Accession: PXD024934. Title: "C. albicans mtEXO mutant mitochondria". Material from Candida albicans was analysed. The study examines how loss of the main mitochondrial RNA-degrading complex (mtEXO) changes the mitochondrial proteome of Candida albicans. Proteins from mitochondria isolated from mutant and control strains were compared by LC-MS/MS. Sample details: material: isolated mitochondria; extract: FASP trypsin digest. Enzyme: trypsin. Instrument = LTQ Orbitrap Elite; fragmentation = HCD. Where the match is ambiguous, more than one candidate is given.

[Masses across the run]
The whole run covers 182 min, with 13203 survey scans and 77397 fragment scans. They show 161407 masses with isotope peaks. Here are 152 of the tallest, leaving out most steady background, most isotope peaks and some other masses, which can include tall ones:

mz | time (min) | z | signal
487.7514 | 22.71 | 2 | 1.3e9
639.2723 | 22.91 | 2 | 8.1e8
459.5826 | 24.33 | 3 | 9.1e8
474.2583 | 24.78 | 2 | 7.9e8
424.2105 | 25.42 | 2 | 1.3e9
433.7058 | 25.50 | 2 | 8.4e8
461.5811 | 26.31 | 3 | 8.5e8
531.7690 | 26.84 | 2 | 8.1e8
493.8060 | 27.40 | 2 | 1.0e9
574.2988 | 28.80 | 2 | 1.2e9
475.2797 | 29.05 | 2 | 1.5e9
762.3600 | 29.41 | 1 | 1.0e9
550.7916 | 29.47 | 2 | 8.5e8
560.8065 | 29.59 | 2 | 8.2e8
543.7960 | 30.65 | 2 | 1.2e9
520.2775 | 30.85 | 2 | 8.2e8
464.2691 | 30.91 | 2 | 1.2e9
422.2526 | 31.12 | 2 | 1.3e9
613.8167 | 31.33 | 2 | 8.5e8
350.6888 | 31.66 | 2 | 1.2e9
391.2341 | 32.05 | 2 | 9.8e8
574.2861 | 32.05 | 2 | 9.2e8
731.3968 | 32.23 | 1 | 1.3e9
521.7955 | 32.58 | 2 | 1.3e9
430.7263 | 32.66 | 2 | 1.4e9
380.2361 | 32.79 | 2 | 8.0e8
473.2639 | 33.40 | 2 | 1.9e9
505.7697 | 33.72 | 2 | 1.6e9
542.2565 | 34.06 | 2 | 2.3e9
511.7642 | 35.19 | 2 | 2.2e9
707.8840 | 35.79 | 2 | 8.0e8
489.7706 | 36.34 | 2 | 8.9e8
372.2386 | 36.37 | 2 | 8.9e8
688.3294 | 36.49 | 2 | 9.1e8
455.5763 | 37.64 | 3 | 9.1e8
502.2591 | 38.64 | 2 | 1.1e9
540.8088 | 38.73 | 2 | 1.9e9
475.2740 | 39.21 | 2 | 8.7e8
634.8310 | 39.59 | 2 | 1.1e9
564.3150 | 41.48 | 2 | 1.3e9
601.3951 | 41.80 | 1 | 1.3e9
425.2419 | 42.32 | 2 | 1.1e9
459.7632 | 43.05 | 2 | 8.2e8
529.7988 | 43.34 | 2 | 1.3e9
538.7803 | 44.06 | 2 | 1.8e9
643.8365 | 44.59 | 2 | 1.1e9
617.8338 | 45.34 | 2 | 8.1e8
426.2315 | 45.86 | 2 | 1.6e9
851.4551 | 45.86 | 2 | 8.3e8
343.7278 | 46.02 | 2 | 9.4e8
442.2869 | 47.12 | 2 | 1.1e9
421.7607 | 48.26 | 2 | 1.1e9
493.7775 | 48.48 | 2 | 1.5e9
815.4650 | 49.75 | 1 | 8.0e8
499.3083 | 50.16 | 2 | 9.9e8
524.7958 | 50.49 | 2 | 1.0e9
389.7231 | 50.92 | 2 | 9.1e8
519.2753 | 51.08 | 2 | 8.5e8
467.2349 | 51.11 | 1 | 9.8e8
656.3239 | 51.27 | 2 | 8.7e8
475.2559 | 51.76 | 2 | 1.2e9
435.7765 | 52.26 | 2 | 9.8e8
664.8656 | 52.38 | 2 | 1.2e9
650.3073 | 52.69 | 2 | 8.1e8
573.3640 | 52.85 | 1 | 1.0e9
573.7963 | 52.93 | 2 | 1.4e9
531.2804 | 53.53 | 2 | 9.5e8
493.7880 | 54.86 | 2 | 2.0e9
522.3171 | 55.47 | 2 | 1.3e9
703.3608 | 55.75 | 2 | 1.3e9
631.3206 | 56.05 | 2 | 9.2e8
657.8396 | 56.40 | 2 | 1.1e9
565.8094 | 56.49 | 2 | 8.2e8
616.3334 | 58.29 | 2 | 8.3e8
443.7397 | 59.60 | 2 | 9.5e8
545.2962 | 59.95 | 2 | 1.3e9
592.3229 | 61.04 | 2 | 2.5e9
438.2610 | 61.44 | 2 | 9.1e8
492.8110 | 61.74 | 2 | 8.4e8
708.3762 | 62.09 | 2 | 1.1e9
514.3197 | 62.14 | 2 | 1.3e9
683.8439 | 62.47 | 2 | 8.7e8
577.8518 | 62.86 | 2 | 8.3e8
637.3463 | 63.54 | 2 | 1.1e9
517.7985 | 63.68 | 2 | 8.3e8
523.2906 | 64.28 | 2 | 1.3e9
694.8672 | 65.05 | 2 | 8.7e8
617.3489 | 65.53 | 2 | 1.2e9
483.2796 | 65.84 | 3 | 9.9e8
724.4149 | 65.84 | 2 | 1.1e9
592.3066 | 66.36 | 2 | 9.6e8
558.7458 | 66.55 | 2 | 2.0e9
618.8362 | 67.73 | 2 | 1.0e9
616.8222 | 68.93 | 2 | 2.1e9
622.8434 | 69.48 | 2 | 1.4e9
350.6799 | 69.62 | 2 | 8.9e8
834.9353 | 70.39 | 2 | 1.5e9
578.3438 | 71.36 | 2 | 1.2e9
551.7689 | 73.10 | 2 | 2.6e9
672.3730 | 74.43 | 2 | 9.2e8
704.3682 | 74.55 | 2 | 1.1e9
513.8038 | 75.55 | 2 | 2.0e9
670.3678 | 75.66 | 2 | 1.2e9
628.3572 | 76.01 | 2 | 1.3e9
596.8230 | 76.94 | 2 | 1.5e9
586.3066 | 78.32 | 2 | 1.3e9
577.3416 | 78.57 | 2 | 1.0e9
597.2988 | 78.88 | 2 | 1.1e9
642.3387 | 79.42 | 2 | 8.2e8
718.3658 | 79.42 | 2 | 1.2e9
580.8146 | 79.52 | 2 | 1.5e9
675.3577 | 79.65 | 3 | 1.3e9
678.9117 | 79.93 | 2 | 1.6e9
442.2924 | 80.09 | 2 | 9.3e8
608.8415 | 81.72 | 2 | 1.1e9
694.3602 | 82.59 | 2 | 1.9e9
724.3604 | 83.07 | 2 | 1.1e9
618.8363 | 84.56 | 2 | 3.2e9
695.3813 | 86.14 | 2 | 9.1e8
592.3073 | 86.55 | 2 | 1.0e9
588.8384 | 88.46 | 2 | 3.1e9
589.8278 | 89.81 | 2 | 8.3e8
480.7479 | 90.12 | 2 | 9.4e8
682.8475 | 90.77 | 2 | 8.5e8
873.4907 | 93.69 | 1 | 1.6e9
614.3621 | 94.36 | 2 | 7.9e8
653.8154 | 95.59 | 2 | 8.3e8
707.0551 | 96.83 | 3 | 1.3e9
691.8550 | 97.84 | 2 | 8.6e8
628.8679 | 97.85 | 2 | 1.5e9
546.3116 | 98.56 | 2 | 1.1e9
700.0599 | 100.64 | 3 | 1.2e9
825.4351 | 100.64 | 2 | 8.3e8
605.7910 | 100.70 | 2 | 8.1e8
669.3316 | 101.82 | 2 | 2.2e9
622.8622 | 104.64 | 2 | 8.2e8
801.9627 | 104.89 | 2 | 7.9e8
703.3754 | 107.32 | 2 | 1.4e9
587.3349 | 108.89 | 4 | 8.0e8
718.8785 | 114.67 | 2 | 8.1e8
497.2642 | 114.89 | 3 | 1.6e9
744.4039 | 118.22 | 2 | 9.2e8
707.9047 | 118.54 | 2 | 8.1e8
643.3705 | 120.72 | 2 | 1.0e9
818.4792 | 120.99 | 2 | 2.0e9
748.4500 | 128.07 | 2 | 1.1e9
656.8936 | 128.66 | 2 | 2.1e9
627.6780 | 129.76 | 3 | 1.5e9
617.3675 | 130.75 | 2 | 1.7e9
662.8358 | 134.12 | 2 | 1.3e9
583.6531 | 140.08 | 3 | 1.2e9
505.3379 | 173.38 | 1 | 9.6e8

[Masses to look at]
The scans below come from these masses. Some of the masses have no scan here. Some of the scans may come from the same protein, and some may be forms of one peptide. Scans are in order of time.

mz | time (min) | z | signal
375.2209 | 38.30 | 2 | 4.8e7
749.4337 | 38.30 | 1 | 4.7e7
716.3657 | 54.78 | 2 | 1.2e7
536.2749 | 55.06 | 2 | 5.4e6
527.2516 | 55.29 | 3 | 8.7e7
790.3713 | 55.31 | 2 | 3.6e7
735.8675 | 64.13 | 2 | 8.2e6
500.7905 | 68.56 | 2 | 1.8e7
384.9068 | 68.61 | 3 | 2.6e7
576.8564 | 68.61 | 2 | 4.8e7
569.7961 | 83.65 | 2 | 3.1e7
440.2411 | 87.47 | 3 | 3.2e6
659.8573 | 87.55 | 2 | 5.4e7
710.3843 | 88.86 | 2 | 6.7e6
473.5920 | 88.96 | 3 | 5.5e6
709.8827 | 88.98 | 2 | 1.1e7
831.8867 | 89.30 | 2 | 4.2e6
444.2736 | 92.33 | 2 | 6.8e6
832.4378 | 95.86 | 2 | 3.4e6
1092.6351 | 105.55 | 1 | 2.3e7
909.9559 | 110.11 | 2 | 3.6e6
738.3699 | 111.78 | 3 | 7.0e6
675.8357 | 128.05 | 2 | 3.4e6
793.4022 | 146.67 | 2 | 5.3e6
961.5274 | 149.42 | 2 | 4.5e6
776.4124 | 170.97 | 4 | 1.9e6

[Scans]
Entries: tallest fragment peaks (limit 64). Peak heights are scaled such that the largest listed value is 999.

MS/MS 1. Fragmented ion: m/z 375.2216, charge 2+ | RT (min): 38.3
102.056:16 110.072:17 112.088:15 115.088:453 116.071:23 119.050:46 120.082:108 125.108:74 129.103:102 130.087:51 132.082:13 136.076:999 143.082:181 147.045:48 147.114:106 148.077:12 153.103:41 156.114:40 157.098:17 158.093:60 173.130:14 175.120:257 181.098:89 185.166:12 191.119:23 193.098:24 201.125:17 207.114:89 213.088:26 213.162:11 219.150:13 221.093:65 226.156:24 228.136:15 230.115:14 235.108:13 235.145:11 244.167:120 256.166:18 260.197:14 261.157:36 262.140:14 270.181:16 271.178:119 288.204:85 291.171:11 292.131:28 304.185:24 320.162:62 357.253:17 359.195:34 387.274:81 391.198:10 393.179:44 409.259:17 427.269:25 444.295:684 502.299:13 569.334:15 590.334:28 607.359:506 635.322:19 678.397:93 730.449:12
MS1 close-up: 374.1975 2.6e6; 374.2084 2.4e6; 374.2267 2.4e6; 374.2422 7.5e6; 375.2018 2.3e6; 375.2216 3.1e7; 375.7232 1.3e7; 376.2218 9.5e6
Proposed peptides: {"AAYGVLR": "99%"}
Explained peaks:
immonium Y: 136.08
y4: 444.30
y5: 607.36
a2: 115.09
y1: 175.12
b2: 143.08
y2-NH3: 271.18
GV-CO internal: 129.10
y6: 678.40
AY-CO internal: 207.11
y2: 288.20
y3: 387.27
YG internal: 221.09
YGV internal: 320.16
y1-NH3: 158.09
y5-NH3: 590.33
AYG internal: 292.13
y4-NH3: 427.27
YG-CO internal: 193.10
y5++: 304.19
GV internal: 157.10
GVL internal: 270.18
immonium R-NH3: 112.09
AY internal: 235.11
VL-CO internal: 185.17
VL internal: 213.16
AYGV internal: 391.20

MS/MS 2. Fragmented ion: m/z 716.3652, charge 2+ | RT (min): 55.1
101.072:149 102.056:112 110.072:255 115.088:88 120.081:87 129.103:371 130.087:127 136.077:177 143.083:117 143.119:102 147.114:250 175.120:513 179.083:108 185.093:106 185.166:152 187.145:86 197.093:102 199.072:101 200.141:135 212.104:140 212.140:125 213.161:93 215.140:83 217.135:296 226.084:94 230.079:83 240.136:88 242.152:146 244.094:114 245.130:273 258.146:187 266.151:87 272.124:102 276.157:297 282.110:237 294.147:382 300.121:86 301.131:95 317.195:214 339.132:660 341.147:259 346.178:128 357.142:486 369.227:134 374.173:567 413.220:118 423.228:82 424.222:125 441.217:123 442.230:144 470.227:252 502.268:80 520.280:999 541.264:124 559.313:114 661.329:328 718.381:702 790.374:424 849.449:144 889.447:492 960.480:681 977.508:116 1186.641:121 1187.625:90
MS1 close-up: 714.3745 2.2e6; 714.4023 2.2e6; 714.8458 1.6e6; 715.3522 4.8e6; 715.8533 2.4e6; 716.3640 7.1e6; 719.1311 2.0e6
Proposed peptides: {"QDPSISEVYVHR selected as M+2": "30%", "anything else": "70%"}
Explained peaks:
y1: 175.12
b3: 341.15
immonium H: 110.07
immonium Y: 136.08
a1: 101.07
b5: 541.26
b2: 244.09
immonium E: 102.06
b2-H2O: 226.08

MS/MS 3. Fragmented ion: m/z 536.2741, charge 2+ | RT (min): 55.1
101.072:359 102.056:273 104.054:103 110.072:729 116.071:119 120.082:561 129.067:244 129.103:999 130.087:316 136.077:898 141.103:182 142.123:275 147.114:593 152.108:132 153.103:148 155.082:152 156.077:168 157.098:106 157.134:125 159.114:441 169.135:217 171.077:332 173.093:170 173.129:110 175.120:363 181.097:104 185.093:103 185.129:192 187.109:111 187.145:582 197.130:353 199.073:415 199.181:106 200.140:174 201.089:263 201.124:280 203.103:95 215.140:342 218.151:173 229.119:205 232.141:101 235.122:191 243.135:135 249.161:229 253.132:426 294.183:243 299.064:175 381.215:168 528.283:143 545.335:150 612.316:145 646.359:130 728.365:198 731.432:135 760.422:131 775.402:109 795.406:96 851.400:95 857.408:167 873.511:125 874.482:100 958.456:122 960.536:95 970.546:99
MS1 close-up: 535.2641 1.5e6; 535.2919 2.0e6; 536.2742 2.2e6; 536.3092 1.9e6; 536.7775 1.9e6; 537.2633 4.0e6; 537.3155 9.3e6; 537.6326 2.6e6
Proposed peptides: {"LTEAEFYAK": "99%"}
Explained peaks:
y1-H2O: 129.10
immonium Y: 136.08
y1: 147.11
a2: 187.15
immonium F: 120.08
b2-H2O: 197.13
b2: 215.14
y1-NH3: 130.09
y2-NH3: 201.12
immonium E: 102.06
y6: 728.37
y2-H2O: 200.14
y2: 218.15
y3: 381.22
y7: 857.41
y4: 528.28
y8: 958.46

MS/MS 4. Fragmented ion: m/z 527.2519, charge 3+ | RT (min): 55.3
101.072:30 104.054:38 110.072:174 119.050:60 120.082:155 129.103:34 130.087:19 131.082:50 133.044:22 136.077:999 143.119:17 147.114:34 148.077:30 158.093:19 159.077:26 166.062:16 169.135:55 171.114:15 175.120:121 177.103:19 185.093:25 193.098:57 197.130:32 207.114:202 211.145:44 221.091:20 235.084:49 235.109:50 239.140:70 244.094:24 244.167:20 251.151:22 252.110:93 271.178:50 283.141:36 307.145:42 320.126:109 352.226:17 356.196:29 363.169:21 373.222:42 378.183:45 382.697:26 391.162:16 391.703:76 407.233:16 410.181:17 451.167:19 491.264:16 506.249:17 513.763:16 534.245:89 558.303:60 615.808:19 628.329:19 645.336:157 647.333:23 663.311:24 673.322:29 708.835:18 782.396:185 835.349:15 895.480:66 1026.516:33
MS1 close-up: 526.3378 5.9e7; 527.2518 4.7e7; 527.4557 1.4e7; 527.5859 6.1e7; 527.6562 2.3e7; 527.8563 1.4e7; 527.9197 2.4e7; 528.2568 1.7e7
Proposed peptides: {"YADGFMIHSGQPTR": "99%"}
Explained peaks:
immonium Y: 136.08
a2: 207.11
y7: 782.40
immonium H: 110.07
y6: 645.34
immonium F: 120.08
y1: 175.12
DGF internal: 320.13
y7++: 391.70
y8: 895.48
y5: 558.30
b2: 235.11
y3: 373.22
immonium M: 104.05
GQP internal: 283.14
y9: 1026.52
immonium Q: 101.07
y12++: 673.32
y3-NH3: 356.20
y7-H2O++: 382.70
ADG internal: 244.09
IH internal: 251.15
DGFM internal: 451.17
y11++: 615.81
y1-NH3: 158.09
y13++: 708.84
HSGQ internal: 410.18
ADGF internal: 391.16
y9++: 513.76

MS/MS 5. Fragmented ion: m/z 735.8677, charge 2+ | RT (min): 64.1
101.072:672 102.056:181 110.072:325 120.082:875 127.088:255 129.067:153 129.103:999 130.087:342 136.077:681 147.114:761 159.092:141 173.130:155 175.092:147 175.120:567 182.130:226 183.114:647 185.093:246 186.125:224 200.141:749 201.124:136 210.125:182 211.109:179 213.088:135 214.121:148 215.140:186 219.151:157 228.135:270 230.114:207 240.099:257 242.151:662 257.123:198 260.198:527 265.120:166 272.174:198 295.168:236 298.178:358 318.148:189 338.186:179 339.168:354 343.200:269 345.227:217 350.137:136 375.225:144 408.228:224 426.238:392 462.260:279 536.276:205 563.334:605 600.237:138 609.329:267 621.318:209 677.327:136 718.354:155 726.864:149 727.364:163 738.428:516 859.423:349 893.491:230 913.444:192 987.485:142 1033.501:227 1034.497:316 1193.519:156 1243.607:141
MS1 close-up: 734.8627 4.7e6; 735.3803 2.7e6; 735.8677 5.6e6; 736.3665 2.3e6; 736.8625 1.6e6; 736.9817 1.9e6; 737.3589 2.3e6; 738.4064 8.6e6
Proposed peptides: {"QVQQQSYFSDIK": "99%"}
Explained peaks:
y1-H2O: 129.10
immonium F: 120.08
y1: 147.11
a2: 200.14
immonium Y: 136.08
a1: 101.07
y2: 260.20
b3-NH3: 339.17
y7: 859.42
y1-NH3: 130.09
y4: 462.26
b2: 228.14
y5: 609.33
b2-H2O: 210.13
b2-NH3: 211.11
b3-H2O: 338.19
p-H2O++ isotope: 727.36
b10-H2O: 1193.52
p-H2O++: 726.86
y3: 375.23
y8: 987.49
y10: 1243.61
FSD internal: 350.14

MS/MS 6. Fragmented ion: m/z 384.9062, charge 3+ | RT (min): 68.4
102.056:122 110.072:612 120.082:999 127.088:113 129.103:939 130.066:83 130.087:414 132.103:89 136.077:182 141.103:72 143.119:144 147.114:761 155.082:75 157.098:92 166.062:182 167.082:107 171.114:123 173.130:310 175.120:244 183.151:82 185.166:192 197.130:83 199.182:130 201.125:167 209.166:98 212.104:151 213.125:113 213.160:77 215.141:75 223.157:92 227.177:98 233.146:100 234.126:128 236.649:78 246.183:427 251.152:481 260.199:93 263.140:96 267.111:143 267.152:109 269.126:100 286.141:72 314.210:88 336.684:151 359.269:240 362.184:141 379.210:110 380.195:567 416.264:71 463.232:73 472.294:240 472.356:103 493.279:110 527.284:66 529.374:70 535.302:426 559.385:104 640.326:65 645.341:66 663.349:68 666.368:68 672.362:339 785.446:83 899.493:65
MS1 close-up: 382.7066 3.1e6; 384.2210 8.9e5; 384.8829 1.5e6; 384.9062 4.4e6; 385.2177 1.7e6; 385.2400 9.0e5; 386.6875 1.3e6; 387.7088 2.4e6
Proposed peptides: {"IHELTSLIVK": "99%"}
Explained peaks:
y1-H2O: 129.10
y1: 147.11
immonium H: 110.07
b3: 380.20
b2: 251.15
y2: 246.18
y1-NH3: 130.09
y3: 359.27
b3-H2O: 362.18
immonium E: 102.06
b4: 493.28
y5: 559.39
y4: 472.36
a2: 223.16
SLI internal: 314.21
b6-H2O: 663.35

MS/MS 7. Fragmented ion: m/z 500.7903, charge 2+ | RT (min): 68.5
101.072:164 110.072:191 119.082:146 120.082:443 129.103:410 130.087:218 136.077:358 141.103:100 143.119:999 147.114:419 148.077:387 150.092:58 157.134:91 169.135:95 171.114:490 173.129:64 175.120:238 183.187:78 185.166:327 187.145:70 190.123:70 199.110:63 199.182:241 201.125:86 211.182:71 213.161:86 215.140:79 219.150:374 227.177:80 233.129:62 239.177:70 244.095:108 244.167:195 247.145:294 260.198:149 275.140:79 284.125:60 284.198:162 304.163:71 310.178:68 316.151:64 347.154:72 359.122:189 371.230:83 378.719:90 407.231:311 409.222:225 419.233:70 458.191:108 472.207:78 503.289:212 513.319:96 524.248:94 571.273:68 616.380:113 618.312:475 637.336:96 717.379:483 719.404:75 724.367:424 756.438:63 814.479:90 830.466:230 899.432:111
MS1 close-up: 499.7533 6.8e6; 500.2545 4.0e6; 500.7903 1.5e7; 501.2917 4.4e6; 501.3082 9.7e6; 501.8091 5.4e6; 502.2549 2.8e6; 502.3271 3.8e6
Proposed peptides: {"GLLVDDQLK": "99%"}
Explained peaks:
a2: 143.12
b2: 171.11
y6: 717.38
y5: 618.31
y1: 147.11
y1-H2O: 129.10
y7: 830.47
y1-NH3: 130.09
y4: 503.29
DDQ internal: 359.12
immonium Q: 101.07
b3: 284.20
y2: 260.20
VDDQ internal: 458.19
y3-NH3: 371.23
DDQL internal: 472.21

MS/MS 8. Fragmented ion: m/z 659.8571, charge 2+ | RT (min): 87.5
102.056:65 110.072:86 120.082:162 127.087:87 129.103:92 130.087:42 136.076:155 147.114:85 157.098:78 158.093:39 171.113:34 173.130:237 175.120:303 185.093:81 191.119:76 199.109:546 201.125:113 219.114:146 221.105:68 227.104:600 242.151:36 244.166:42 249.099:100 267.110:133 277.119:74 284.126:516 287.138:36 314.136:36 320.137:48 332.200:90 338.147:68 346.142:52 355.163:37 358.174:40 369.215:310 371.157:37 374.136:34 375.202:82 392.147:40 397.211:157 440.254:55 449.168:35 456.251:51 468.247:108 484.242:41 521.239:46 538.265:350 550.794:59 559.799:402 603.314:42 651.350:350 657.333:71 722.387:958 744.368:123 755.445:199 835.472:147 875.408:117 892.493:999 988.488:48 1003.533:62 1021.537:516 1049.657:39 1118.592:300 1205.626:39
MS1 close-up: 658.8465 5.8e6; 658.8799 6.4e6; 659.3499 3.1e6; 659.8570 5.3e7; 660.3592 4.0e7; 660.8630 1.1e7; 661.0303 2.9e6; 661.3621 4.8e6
Proposed peptides: {"LSPEGIAIYAER": "99%"}
Explained peaks:
y8: 892.49
y6: 722.39
PE internal: 227.10
PE-CO internal: 199.11
PEG internal: 284.13
y9: 1021.54
y10++: 559.80
y4: 538.27
y5: 651.35
y1: 175.12
y10: 1118.59
a2: 173.13
PEGI internal: 397.21
immonium Y: 136.08
y7: 835.47
b2: 201.13
PEGIA internal: 468.25
y3: 375.20
SP internal: 185.09
SP-CO internal: 157.10
immonium E: 102.06
y9-H2O: 1003.53
y10-H2O++: 550.79
a5: 456.25
y4-NH3: 521.24
y11++: 603.31
b5: 484.24
y3-NH3: 358.17
y1-NH3: 158.09
y11: 1205.63
SPEG internal: 371.16
GIA internal: 242.15
SPE internal: 314.14
y2-NH3: 287.14
GI internal: 171.11

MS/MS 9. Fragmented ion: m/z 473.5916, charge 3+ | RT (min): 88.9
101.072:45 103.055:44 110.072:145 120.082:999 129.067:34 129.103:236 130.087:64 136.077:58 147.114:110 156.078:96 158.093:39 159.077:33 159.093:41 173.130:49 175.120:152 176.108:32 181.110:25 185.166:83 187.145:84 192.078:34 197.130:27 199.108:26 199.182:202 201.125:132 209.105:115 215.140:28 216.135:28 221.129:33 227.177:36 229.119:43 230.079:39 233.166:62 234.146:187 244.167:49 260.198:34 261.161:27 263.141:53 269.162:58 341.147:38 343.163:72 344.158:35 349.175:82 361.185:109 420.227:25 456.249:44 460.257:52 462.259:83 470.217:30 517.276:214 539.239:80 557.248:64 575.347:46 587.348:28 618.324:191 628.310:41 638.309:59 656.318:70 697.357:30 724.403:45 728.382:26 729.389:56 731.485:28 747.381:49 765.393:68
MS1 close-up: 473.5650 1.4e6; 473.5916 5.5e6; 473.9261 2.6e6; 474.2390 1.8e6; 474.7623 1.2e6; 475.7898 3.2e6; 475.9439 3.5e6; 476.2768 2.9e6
Proposed peptides: {"DLKPENFLIDSK": "99%"}
Explained peaks:
immonium F: 120.08
y1-H2O: 129.10
y2: 234.15
a2: 201.13
y1: 147.11
y4: 462.26
y3: 349.18
y1-NH3: 130.09
y5: 575.35
b2: 229.12
b11-NH3++: 628.31
PEN internal: 341.15
b6: 697.36
y2-H2O: 216.14

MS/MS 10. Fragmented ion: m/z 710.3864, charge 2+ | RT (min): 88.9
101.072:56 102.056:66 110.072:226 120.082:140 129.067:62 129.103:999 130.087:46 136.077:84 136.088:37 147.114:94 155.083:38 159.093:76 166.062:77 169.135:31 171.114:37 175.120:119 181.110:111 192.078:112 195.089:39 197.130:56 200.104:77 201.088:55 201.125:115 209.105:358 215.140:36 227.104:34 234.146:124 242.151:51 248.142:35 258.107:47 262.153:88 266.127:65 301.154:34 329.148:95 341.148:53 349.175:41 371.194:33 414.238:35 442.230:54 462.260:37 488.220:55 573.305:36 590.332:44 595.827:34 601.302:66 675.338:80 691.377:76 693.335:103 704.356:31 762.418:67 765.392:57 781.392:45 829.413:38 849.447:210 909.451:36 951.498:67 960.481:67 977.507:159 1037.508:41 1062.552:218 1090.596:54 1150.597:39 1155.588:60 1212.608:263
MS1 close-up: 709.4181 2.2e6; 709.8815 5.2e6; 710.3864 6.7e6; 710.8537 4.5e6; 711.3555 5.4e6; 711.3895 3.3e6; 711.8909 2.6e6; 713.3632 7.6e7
Proposed peptides: {"DLKPENFLIDSK selected as M+1": "90%"}
Explained peaks:
y1-H2O: 129.10
y9: 1062.55
immonium F: 120.08
y2: 234.15
a2: 201.13
y1: 147.11
immonium E: 102.06
y1-NH3: 130.09
y3: 349.18
y4: 462.26
y10++: 595.83

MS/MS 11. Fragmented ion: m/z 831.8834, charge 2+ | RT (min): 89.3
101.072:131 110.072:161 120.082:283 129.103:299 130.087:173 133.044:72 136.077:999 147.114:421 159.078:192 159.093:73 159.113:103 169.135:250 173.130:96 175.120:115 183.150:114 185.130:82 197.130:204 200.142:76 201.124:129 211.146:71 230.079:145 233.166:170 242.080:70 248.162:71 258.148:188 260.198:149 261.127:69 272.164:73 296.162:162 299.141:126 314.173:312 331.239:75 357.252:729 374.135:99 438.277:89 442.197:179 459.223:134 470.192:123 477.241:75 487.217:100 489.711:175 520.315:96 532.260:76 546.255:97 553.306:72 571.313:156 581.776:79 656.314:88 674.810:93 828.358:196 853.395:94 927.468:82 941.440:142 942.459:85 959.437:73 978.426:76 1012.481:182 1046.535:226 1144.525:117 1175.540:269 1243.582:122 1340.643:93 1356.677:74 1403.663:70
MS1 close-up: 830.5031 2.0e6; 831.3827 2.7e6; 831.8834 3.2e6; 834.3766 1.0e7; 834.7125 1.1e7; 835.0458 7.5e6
Proposed peptides: {"GSDNIYALGDC(cam)TFTK selected as M+1": "99%"}
Explained peaks:
immonium Y: 136.08
y1: 147.11
y1-H2O: 129.10
immonium F: 120.08
y10: 1175.54
y7: 828.36
y9: 1012.48
y1-NH3: 130.09
y8: 941.44
a5: 459.22
b5-NH3: 470.19
b5: 487.22
b4: 374.14
y5: 656.31
immonium C(cam): 133.04
y2: 248.16
b3-H2O: 242.08

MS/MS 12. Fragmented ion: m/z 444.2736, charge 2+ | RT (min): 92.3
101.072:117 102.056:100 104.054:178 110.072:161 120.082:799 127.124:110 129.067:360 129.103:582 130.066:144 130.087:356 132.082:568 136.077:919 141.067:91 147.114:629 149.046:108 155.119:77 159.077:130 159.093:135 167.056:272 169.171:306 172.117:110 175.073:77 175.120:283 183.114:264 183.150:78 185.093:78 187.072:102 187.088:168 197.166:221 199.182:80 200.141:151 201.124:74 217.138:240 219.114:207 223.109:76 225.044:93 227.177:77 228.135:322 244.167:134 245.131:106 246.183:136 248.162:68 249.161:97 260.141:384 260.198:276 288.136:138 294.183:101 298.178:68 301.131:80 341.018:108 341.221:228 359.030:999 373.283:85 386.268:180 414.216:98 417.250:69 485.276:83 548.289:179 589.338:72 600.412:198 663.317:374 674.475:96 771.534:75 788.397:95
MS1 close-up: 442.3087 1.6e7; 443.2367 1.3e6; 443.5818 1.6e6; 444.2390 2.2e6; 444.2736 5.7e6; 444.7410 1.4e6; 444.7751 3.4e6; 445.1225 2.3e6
Proposed peptides: {"TWNLIIK": "98%"}
Explained peaks:
y1: 147.11
y1-H2O: 129.10
a2: 260.14
y1-NH3: 130.09
y2: 260.20
y5: 600.41
b2: 288.14
immonium W: 159.09
y3: 373.28

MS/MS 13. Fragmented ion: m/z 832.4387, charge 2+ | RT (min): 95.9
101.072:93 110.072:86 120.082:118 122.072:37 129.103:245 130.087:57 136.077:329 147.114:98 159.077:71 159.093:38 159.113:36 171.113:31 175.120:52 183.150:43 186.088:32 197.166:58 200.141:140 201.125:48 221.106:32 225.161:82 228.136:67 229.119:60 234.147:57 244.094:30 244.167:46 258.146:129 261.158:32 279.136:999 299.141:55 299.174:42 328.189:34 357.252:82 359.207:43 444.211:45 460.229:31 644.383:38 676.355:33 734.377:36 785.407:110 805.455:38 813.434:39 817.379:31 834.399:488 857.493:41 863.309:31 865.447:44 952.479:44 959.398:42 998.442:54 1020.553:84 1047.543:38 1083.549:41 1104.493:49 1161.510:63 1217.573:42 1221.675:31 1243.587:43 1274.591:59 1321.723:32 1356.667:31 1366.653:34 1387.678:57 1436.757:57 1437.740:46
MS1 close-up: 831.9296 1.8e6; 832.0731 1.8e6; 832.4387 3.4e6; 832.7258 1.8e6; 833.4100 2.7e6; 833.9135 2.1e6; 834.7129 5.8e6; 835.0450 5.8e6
Proposed peptides: {"NIDTSLYNVSVVSPR": "99%"}
Explained peaks:
immonium Y: 136.08
a2: 200.14
y9: 1020.55
b2: 228.14
y13: 1436.76
y1: 175.12
b4: 444.21
y3: 359.21
y8: 857.49
y6: 644.38
y12: 1321.72

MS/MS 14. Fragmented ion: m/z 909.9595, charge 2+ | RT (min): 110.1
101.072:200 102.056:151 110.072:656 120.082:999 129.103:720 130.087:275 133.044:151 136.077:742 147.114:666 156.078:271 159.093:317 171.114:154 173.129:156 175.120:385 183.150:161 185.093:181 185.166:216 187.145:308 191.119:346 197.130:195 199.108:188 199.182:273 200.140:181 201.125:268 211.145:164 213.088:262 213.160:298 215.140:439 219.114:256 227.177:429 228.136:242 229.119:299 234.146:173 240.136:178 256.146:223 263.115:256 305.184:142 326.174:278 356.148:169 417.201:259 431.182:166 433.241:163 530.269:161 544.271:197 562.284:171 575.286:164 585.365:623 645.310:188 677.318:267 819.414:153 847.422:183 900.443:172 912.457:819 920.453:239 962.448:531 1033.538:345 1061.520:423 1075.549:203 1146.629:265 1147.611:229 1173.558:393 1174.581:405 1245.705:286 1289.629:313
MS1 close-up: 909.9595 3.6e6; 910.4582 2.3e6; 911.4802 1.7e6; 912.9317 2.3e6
Proposed peptides: {"LTSDLDLVDAVDEQASK": "99%"}
Explained peaks:
y1-H2O: 129.10
y1: 147.11
y9: 962.45
b2: 215.14
y10: 1061.52
y12: 1289.63
a2: 187.15
y1-NH3: 130.09
y6: 677.32
b4: 417.20
immonium Q: 101.07
y5-H2O: 544.27
b2-H2O: 197.13
b6: 645.31
y8: 847.42
y2: 234.15
y5: 562.28
SDLD internal: 431.18
y4: 433.24
immonium E: 102.06
y3: 305.18

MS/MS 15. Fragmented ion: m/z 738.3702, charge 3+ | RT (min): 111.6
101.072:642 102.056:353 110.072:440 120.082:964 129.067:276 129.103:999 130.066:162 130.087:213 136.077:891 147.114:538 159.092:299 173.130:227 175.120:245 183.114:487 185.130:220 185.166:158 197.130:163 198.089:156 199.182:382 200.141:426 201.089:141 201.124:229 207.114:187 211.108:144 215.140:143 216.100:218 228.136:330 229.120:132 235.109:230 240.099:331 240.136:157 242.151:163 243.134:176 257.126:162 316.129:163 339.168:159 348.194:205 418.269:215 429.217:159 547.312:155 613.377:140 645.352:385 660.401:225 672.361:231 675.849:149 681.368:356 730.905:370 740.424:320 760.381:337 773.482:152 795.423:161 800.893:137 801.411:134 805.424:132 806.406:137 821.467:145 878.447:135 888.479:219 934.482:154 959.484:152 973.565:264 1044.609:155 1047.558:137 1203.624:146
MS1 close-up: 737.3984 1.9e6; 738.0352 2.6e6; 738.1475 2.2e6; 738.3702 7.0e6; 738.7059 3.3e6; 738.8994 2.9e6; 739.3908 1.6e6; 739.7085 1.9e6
Proposed peptides: {"QVQQQSYFSDIKDWGNLR selected as M+1": "90%"}
Explained peaks:
immonium F: 120.08
immonium Y: 136.08
a1: 101.07
a2: 200.14
y5: 645.35
y6: 760.38
b2: 228.14
immonium W: 159.09
y1: 175.12
y7: 888.48
b3-NH3: 339.17
y11++: 675.85
y10: 1203.62
b2-NH3: 211.11
y13++: 800.89

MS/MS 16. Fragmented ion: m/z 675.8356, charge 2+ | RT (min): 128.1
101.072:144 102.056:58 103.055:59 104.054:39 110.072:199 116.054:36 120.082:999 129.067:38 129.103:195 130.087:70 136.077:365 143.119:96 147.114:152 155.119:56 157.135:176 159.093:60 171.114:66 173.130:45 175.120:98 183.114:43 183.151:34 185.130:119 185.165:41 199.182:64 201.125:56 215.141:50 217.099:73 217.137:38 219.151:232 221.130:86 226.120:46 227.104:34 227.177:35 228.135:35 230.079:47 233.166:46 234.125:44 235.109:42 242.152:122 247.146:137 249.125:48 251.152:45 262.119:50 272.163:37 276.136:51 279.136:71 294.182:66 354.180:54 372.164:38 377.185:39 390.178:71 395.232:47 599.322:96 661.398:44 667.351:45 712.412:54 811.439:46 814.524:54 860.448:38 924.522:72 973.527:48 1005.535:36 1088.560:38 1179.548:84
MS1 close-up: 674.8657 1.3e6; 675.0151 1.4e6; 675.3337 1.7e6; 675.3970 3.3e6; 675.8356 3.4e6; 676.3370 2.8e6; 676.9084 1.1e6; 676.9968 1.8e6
Proposed peptides: {"FNDNFIGFTFK selected as M+1": "95%"}
Explained peaks:
immonium F: 120.08
y1-H2O: 129.10
y1: 147.11
y5: 599.32
y1-NH3: 130.09
y2: 294.18
y6: 712.41
b2: 262.12
y8: 973.53
y3: 395.23
a2: 234.13
y9: 1088.56

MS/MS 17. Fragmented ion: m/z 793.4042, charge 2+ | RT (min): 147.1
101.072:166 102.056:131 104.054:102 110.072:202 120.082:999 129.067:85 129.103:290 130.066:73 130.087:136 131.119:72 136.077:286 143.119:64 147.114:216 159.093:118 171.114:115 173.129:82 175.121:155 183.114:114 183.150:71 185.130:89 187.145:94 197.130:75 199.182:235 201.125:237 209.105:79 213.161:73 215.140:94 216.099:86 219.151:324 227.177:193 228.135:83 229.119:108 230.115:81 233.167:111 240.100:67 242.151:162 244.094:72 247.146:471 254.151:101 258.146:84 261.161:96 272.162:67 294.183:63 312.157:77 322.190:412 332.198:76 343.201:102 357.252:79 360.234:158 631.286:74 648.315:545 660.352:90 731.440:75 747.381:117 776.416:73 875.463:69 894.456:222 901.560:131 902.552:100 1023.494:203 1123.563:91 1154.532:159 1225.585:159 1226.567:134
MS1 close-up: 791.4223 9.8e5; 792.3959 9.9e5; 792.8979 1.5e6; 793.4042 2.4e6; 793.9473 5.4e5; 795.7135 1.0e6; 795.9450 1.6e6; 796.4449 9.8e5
Proposed peptides: {"VFLAMEFVPGGDFR selected as M+1": "99%"}
Explained peaks:
immonium F: 120.08
y6: 648.32
b2: 247.15
y2: 322.19
a2: 219.15
y8: 894.46
y9: 1023.49
y11: 1225.59
y10: 1154.53
b3: 360.23
y1: 175.12
immonium E: 102.06
y7: 747.38
FL-CO internal: 233.17
immonium M: 104.05
VPG internal: 254.15
FL internal: 261.16
LA internal: 185.13
FLA internal: 332.20
VP internal: 197.13
y6-NH3: 631.29

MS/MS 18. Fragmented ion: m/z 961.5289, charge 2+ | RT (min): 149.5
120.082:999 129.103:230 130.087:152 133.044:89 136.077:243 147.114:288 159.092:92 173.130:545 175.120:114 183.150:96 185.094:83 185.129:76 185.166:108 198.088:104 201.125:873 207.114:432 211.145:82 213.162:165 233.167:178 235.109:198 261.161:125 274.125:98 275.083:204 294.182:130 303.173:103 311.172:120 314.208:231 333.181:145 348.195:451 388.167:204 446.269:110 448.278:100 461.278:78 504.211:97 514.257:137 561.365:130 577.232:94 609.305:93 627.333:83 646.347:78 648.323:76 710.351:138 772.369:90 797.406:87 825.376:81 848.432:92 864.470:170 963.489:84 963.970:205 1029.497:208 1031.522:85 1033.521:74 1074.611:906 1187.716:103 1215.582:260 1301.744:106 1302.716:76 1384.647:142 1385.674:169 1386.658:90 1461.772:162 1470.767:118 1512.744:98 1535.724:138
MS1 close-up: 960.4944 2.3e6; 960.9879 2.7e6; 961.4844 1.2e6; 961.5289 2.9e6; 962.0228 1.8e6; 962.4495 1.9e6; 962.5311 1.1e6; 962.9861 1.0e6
Proposed peptides: {"SLFIC(cam)NLPISTDLSTIK": "90%"}
Explained peaks:
immonium F: 120.08
y10: 1074.61
b2: 201.13
a2: 173.13
b3: 348.20
y1: 147.11
y1-H2O: 129.10
C(cam)N internal: 275.08
IC(cam)N internal: 388.17
LF-CO internal: 233.17
y8: 864.47
y13: 1461.77
y1-NH3: 130.09
PISTD internal: 514.26
y5: 561.37
LF internal: 261.16
y12: 1301.74
y4: 448.28
IC(cam) internal: 274.13
LP-CO internal: 183.15
b7: 848.43
immonium C(cam): 133.04
LP internal: 211.15
b4: 461.28
Likely interfering peptide: SIIAPSFGDIFYNNSFK, 2+, precursor 960.49. Ions: y2 294.18, b3 314.21, y5 609.31, y6 772.37, y13 1535.72

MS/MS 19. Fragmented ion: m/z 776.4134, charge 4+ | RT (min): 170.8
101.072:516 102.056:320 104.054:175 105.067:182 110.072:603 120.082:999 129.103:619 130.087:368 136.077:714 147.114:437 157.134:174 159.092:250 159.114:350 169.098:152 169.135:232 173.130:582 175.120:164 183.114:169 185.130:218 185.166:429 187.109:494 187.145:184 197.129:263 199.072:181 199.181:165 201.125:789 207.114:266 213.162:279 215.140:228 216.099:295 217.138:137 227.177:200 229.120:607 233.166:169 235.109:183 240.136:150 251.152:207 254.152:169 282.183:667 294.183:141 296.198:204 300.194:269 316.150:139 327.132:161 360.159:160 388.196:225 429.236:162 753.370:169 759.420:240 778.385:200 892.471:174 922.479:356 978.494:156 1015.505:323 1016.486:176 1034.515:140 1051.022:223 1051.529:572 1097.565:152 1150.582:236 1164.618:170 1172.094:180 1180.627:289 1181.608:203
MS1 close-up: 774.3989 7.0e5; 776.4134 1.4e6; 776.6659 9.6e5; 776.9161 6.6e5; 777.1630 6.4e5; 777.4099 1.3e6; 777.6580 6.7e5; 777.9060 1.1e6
Proposed peptides: {"VSLVESQPVVLHTFSSELVEYTNHIFK": "90%"}
Explained peaks:
immonium F: 120.08
immonium Y: 136.08
b3-H2O: 282.18
y1-H2O: 129.10
immonium H: 110.07
y8: 1051.53
immonium Q: 101.07
b2: 187.11
y1: 147.11
y1-NH3: 130.09
y7: 922.48
a2: 159.11
immonium E: 102.06
y20++: 1180.63
b3: 300.19
y6: 759.42
PVV internal: 296.20
SLVE internal: 429.24
b2-H2O: 169.10
y2: 294.18
VES internal: 316.15

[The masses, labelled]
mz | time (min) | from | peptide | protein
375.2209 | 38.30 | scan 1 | AAYGVLR | RPS3
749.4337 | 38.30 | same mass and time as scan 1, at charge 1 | AAYGVLR | RPS3
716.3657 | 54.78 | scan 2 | QDPSISEVYVHR selected as M+2 (only a guess) | YMX6, if the peptide is right
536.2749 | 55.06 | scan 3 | LTEAEFYAK | DBF2
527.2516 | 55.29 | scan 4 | YADGFMIHSGQPTR | RPS3
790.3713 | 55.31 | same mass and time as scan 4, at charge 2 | YADGFMIHSGQPTR | RPS3
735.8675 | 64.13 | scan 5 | QVQQQSYFSDIK | DBF2
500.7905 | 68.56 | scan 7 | GLLVDDQLK | YMX6
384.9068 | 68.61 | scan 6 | IHELTSLIVK | RPS3
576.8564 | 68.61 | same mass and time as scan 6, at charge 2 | IHELTSLIVK | RPS3
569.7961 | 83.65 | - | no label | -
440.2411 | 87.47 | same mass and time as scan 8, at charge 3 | LSPEGIAIYAER | RPS3
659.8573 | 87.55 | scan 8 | LSPEGIAIYAER | RPS3
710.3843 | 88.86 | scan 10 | DLKPENFLIDSK selected as M+1 | DBF2
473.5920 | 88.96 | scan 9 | DLKPENFLIDSK | DBF2
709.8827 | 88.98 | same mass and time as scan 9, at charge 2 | DLKPENFLIDSK | DBF2
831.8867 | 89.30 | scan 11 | GSDNIYALGDC(cam)TFTK selected as M+1 | YMX6
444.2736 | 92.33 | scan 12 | TWNLIIK | DBF2
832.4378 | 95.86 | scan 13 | NIDTSLYNVSVVSPR | YMX6
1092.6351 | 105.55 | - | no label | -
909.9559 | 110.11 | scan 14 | LTSDLDLVDAVDEQASK | Ribosomal RNA-processing protein 7 (Q5A0H6)
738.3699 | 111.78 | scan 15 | QVQQQSYFSDIKDWGNLR selected as M+1 | DBF2
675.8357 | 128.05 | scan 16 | FNDNFIGFTFK selected as M+1 | DBF2
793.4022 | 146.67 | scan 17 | VFLAMEFVPGGDFR selected as M+1 | DBF2
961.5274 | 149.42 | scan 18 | SLFIC(cam)NLPISTDLSTIK | Ribosomal RNA-processing protein 7 (Q5A0H6)
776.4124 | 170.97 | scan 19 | VSLVESQPVVLHTFSSELVEYTNHIFK | YMX6

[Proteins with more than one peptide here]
- Scans 1, 4, 6 and 8: 4 peptides of Small ribosomal subunit protein uS3 (RPS3, A0A1D8PSV5). These scans cover residues 67-76, 80-91, 119-125 and 153-166 of its 251 residues.
- Scans 3, 5, 9, 10, 12, 15, 16 and 17: 7 peptides of Cell cycle protein kinase DBF2 (DBF2, Q59KM8). These scans cover residues 150-158, 313-326, 363-374, 530-536, 550-567 and 639-649 of its 710 residues.
- Scans 7, 11, 13 and 19: 4 peptides of NADH:ubiquinone reductase (non-electrogenic) (YMX6, A0A1D8PQ66). These scans cover residues 170-184, 376-402, 468-476 and 479-493 of its 622 residues. Scan 2 may belong here too.
- Scans 14 and 18: 2 peptides of Ribosomal RNA-processing protein 7 (CAALFM_C202710CA, Q5A0H6). These scans cover residues 41-57 and 91-107 of its 280 residues.